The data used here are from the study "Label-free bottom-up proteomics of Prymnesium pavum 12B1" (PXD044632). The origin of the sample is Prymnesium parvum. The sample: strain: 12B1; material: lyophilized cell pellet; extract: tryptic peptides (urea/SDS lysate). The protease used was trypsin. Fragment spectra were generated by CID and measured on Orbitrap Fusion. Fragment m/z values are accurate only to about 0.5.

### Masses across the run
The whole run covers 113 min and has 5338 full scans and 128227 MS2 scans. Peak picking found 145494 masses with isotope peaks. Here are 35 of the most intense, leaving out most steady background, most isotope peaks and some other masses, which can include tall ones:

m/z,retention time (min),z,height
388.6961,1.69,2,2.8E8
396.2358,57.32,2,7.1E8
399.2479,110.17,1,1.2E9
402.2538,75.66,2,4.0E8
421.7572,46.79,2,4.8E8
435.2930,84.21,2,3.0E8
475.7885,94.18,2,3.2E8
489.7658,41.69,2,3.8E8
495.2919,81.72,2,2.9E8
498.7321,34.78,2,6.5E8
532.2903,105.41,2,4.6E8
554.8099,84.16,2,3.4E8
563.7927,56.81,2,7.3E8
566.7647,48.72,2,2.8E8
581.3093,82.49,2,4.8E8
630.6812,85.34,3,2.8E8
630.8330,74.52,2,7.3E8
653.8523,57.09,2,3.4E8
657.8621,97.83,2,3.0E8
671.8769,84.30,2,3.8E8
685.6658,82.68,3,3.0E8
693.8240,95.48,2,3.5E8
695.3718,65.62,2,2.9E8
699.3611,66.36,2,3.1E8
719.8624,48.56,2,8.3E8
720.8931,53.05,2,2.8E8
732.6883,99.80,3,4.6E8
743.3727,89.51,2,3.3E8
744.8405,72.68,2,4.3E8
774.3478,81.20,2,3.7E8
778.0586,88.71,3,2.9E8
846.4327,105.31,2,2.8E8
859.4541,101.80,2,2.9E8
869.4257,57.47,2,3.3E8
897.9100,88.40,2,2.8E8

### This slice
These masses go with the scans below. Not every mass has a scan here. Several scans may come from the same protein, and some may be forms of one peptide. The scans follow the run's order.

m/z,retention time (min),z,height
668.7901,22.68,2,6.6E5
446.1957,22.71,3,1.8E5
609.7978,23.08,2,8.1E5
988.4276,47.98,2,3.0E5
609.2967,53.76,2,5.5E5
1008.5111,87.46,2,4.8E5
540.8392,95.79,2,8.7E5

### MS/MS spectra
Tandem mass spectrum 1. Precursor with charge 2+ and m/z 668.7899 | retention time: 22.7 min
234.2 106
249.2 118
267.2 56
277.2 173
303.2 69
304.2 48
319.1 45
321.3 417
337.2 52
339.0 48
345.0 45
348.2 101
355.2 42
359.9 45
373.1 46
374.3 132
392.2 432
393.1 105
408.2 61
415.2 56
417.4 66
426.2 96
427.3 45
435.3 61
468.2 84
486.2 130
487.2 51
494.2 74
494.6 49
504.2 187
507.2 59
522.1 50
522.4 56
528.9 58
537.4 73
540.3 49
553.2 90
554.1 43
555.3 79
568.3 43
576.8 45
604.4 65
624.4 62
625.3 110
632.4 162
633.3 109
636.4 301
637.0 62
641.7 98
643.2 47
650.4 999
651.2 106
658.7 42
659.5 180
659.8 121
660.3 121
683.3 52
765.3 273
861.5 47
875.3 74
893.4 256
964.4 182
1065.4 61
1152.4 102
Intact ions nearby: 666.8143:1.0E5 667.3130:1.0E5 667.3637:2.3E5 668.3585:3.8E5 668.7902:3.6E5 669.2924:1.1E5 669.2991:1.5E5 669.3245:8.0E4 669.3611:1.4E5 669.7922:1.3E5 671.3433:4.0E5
Sequence: SPSTAQEENSMR (0.99)
Source protein: Myosin motor domain-containing protein (AB1Y20_023412, A0AB34JGY1)
Fragment matches: {"y4": 507.2, "y5": 636.4, "y6": 765.3, "y7": 893.4, "y8": 964.4, "y9": 1065.4, "y10": 1152.4, "y10++": 576.8, "y11++": 625.3, "b4": 373.1, "y6-H2O++": 374.3, "y7-H2O": 875.3, "b4-H2O": 355.2, "b5-H2O": 426.2, "b6-NH3": 555.3, "b7-H2O": 683.3, "precursor-H2O++": 659.8}

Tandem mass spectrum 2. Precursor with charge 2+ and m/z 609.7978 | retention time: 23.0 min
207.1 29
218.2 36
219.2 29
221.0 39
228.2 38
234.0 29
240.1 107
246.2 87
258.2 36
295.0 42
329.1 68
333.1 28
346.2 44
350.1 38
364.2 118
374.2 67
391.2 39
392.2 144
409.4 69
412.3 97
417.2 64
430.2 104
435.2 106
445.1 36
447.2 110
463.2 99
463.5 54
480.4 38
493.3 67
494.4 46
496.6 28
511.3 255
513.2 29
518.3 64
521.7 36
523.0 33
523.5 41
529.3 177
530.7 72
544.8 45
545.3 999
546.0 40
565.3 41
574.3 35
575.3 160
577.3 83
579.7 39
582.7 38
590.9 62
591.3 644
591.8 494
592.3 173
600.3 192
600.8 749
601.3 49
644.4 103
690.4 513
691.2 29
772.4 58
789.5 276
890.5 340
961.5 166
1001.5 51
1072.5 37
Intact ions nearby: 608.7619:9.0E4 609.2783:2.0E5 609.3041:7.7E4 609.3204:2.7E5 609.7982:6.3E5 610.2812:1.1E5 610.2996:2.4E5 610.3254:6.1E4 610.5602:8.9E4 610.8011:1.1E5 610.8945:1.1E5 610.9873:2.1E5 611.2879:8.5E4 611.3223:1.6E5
Sequence: GTVATVDGANDAK (0.99)
Source protein: Myosin motor domain-containing protein (AB1Y20_023412, A0AB34JGY1)
Fragment matches: {"y2": 218.2, "y3": 333.1, "y4": 447.2, "y5": 518.3, "y6": 575.3, "y7": 690.4, "y8": 789.5, "y9": 890.5, "y10": 961.5, "b3": 258.2, "b4": 329.1, "b6": 529.3, "b7": 644.4, "b11": 1001.5, "b12": 1072.5, "b3-H2O": 240.1, "b5-H2O": 412.3, "b6-H2O": 511.3, "b5 or y4-NH3": 430.2, "precursor-H2O++": 600.8, "y7 isotope": 691.2}

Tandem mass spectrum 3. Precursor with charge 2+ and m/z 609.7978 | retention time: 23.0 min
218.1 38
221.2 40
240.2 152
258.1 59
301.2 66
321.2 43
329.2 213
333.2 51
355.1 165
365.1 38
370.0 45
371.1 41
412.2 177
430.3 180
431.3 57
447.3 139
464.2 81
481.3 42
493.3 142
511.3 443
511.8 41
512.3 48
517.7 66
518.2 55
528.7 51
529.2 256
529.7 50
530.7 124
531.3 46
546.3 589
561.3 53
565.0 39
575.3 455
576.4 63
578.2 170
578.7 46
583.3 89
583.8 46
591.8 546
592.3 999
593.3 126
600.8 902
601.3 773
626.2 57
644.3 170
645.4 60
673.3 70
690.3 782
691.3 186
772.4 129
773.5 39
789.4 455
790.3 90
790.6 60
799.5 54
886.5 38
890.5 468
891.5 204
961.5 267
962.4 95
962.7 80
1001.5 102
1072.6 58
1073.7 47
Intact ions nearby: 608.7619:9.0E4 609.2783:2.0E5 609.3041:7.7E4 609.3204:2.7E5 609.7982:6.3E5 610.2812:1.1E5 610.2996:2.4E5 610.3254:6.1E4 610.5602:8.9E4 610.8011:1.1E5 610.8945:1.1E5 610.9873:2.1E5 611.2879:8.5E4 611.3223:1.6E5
Same precursor as scan 2 and at about the same time. The peaks in common include scan 2's y3, y4, y5, y6, y7, y8, y9 and y10.
Sequence: GTVATVDGANDAK (0.99)
Source protein: Myosin motor domain-containing protein (AB1Y20_023412, A0AB34JGY1)
Fragment matches: {"y2": 218.1, "y3": 333.2, "y4": 447.3, "y5": 518.2, "y6": 575.3, "y7": 690.3, "y8": 789.4, "y9": 890.5, "y10": 961.5, "y10++": 481.3, "y11++": 530.7, "b3": 258.1, "b4": 329.2, "b5": 430.3, "b6": 529.2, "b7": 644.3, "b9": 772.4, "b10": 886.5, "b11": 1001.5, "b12": 1072.6, "b3-H2O": 240.2, "b5-H2O": 412.2, "b6-H2O": 511.3, "a4": 301.2, "precursor-H2O++": 600.8, "b5 isotope": 431.3, "y6 isotope": 576.4, "b7 isotope": 645.4, "y7 isotope": 691.3, "b9 isotope": 773.5, "y8 isotope": 790.3, "y9 isotope": 891.5, "y10 isotope": 962.4, "b12 isotope": 1073.7}

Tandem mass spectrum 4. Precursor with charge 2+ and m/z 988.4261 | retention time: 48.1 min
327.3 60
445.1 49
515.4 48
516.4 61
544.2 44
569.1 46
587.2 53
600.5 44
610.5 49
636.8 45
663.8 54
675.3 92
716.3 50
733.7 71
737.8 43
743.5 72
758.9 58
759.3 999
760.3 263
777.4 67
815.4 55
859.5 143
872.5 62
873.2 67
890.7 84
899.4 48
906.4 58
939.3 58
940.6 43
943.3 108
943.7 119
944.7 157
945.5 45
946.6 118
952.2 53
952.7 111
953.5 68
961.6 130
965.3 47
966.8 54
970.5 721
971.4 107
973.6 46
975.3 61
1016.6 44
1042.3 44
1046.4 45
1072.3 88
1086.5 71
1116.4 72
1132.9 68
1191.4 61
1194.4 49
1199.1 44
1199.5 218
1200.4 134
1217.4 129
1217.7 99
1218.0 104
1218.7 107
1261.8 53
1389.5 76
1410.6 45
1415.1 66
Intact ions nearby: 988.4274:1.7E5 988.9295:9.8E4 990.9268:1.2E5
Sequence: TPGESDGC(cam)TQALPGGAAC(cam)AR (0.60); or none of these (0.40)
Source protein: Glucanase (AB1Y20_012468, A0AB34IKM6), if the peptide is right
Fragment matches: {"y8": 759.3, "y9": 872.5, "y10": 943.3, "y14": 1389.5, "b12": 1217.4, "b6-H2O": 569.1, "b12-H2O": 1199.5, "b15-H2O": 1410.6, "y8 isotope": 760.3}

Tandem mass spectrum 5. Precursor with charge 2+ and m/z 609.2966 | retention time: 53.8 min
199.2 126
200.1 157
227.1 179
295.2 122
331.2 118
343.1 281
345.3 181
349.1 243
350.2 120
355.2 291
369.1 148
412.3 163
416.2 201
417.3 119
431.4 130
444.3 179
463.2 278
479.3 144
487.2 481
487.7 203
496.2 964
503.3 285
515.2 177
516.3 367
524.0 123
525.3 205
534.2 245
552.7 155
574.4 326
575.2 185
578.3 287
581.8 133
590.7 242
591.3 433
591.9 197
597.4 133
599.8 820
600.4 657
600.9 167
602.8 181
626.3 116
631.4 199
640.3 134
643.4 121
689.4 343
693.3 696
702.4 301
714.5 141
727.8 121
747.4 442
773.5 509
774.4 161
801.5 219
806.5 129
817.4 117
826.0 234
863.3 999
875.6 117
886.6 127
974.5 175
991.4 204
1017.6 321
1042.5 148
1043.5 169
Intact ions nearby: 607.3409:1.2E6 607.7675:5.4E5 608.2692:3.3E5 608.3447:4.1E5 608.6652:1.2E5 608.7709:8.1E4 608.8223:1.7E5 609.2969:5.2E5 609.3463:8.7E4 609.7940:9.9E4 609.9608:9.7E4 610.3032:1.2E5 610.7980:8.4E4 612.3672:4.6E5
Sequence: LLQGLDDQC(cam)R (0.99)
Source protein: Myosin motor domain-containing protein (AB1Y20_023412, A0AB34JGY1)
Fragment matches: {"y3": 463.2, "y4": 578.3, "y5": 693.3, "y7": 863.3, "y8": 991.4, "y8++": 496.2, "b2": 227.1, "b3": 355.2, "b4": 412.3, "b5": 525.3, "b6": 640.3, "b9": 1043.5, "a2": 199.2, "precursor-H2O++": 600.4}

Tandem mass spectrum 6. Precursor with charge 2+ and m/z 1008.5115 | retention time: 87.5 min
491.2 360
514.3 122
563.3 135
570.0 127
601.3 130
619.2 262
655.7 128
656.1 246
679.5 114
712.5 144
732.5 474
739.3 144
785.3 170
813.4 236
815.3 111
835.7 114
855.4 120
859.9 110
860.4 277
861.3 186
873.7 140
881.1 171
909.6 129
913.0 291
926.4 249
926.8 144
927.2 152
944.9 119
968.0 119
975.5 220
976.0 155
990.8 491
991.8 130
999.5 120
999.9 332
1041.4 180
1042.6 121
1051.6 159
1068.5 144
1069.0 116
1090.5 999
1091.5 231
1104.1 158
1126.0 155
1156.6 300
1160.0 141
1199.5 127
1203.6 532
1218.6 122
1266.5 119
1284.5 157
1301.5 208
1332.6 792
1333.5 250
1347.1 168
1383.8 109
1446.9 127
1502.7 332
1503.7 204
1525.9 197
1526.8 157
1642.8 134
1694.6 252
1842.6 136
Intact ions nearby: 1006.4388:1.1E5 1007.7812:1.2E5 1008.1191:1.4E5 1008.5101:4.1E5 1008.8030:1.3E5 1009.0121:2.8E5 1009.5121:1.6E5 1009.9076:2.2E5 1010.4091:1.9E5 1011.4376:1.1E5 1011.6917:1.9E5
Sequence: LLASEGIEIDDGALQSSAAR (0.99)
Source protein: Myosin motor domain-containing protein (AB1Y20_023412, A0AB34JGY1)
Fragment matches: {"y5": 491.2, "y6": 619.2, "y7": 732.5, "y9": 860.4, "y10": 975.5, "y11": 1090.5, "y12": 1203.6, "y13": 1332.6, "y15": 1502.7, "y17++": 859.9, "b5": 514.3, "b8": 813.4, "b9": 926.4, "b10": 1041.4, "b11": 1156.6, "b13": 1284.5, "b15": 1525.9, "y6-H2O": 601.3, "b13-H2O": 1266.5, "precursor-H2O++": 999.9, "y9 isotope": 861.3, "b10 isotope": 1042.6, "y11 isotope": 1091.5, "y13 isotope": 1333.5, "y15 isotope": 1503.7, "b15 isotope": 1526.8}

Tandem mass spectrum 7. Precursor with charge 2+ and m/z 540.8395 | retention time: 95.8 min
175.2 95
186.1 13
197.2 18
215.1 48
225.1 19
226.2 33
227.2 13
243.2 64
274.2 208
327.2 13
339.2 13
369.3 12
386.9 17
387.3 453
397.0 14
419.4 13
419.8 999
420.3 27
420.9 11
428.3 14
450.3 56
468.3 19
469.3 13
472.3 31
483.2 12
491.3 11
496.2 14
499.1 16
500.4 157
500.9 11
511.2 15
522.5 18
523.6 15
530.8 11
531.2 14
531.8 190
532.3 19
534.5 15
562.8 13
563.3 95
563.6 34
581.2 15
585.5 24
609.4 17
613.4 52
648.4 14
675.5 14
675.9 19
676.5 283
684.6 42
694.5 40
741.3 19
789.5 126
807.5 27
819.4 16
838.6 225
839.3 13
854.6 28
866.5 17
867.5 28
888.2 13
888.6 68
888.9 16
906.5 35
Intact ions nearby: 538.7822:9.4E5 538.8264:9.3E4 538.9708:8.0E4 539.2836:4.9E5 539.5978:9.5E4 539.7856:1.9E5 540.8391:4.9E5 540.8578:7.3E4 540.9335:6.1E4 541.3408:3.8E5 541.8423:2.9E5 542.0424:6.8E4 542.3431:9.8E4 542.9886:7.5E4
Sequence: ELPQLLLVR (0.99)
Source protein: Myosin motor domain-containing protein (AB1Y20_023412, A0AB34JGY1)
Fragment matches: {"y1": 175.2, "y2": 274.2, "y3": 387.3, "y4": 500.4, "y5": 613.4, "y7": 838.6, "y7++": 419.8, "b2": 243.2, "b6": 694.5, "b7": 807.5, "b8": 906.5, "b2-NH3": 226.2, "b4-H2O": 450.3, "b5-H2O": 563.3, "b6-H2O": 676.5, "b7-H2O": 789.5, "b8-H2O": 888.6, "a2": 215.1, "precursor-H2O++": 531.8}

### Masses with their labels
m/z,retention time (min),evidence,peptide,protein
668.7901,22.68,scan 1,SPSTAQEENSMR,Myosin motor domain-containing protein (A0AB34JGY1)
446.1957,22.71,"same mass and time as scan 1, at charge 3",SPSTAQEENSMR,Myosin motor domain-containing protein (A0AB34JGY1)
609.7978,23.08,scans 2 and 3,GTVATVDGANDAK,Myosin motor domain-containing protein (A0AB34JGY1)
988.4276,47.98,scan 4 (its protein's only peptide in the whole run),TPGESDGC(cam)TQALPGGAAC(cam)AR (uncertain),"Glucanase (A0AB34IKM6), if the peptide is right (rests on one peptide)"
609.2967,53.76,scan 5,LLQGLDDQC(cam)R,Myosin motor domain-containing protein (A0AB34JGY1)
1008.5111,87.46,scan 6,LLASEGIEIDDGALQSSAAR,Myosin motor domain-containing protein (A0AB34JGY1)
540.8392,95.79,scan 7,ELPQLLLVR,Myosin motor domain-containing protein (A0AB34JGY1)

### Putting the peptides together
- Scans 1, 2, 3, 5, 6 and 7: 5 peptides of Myosin motor domain-containing protein (AB1Y20_023412, A0AB34JGY1). These scans cover residues 556-568, 747-766, 773-782, 901-912 and 1409-1417 of its 2295 residues.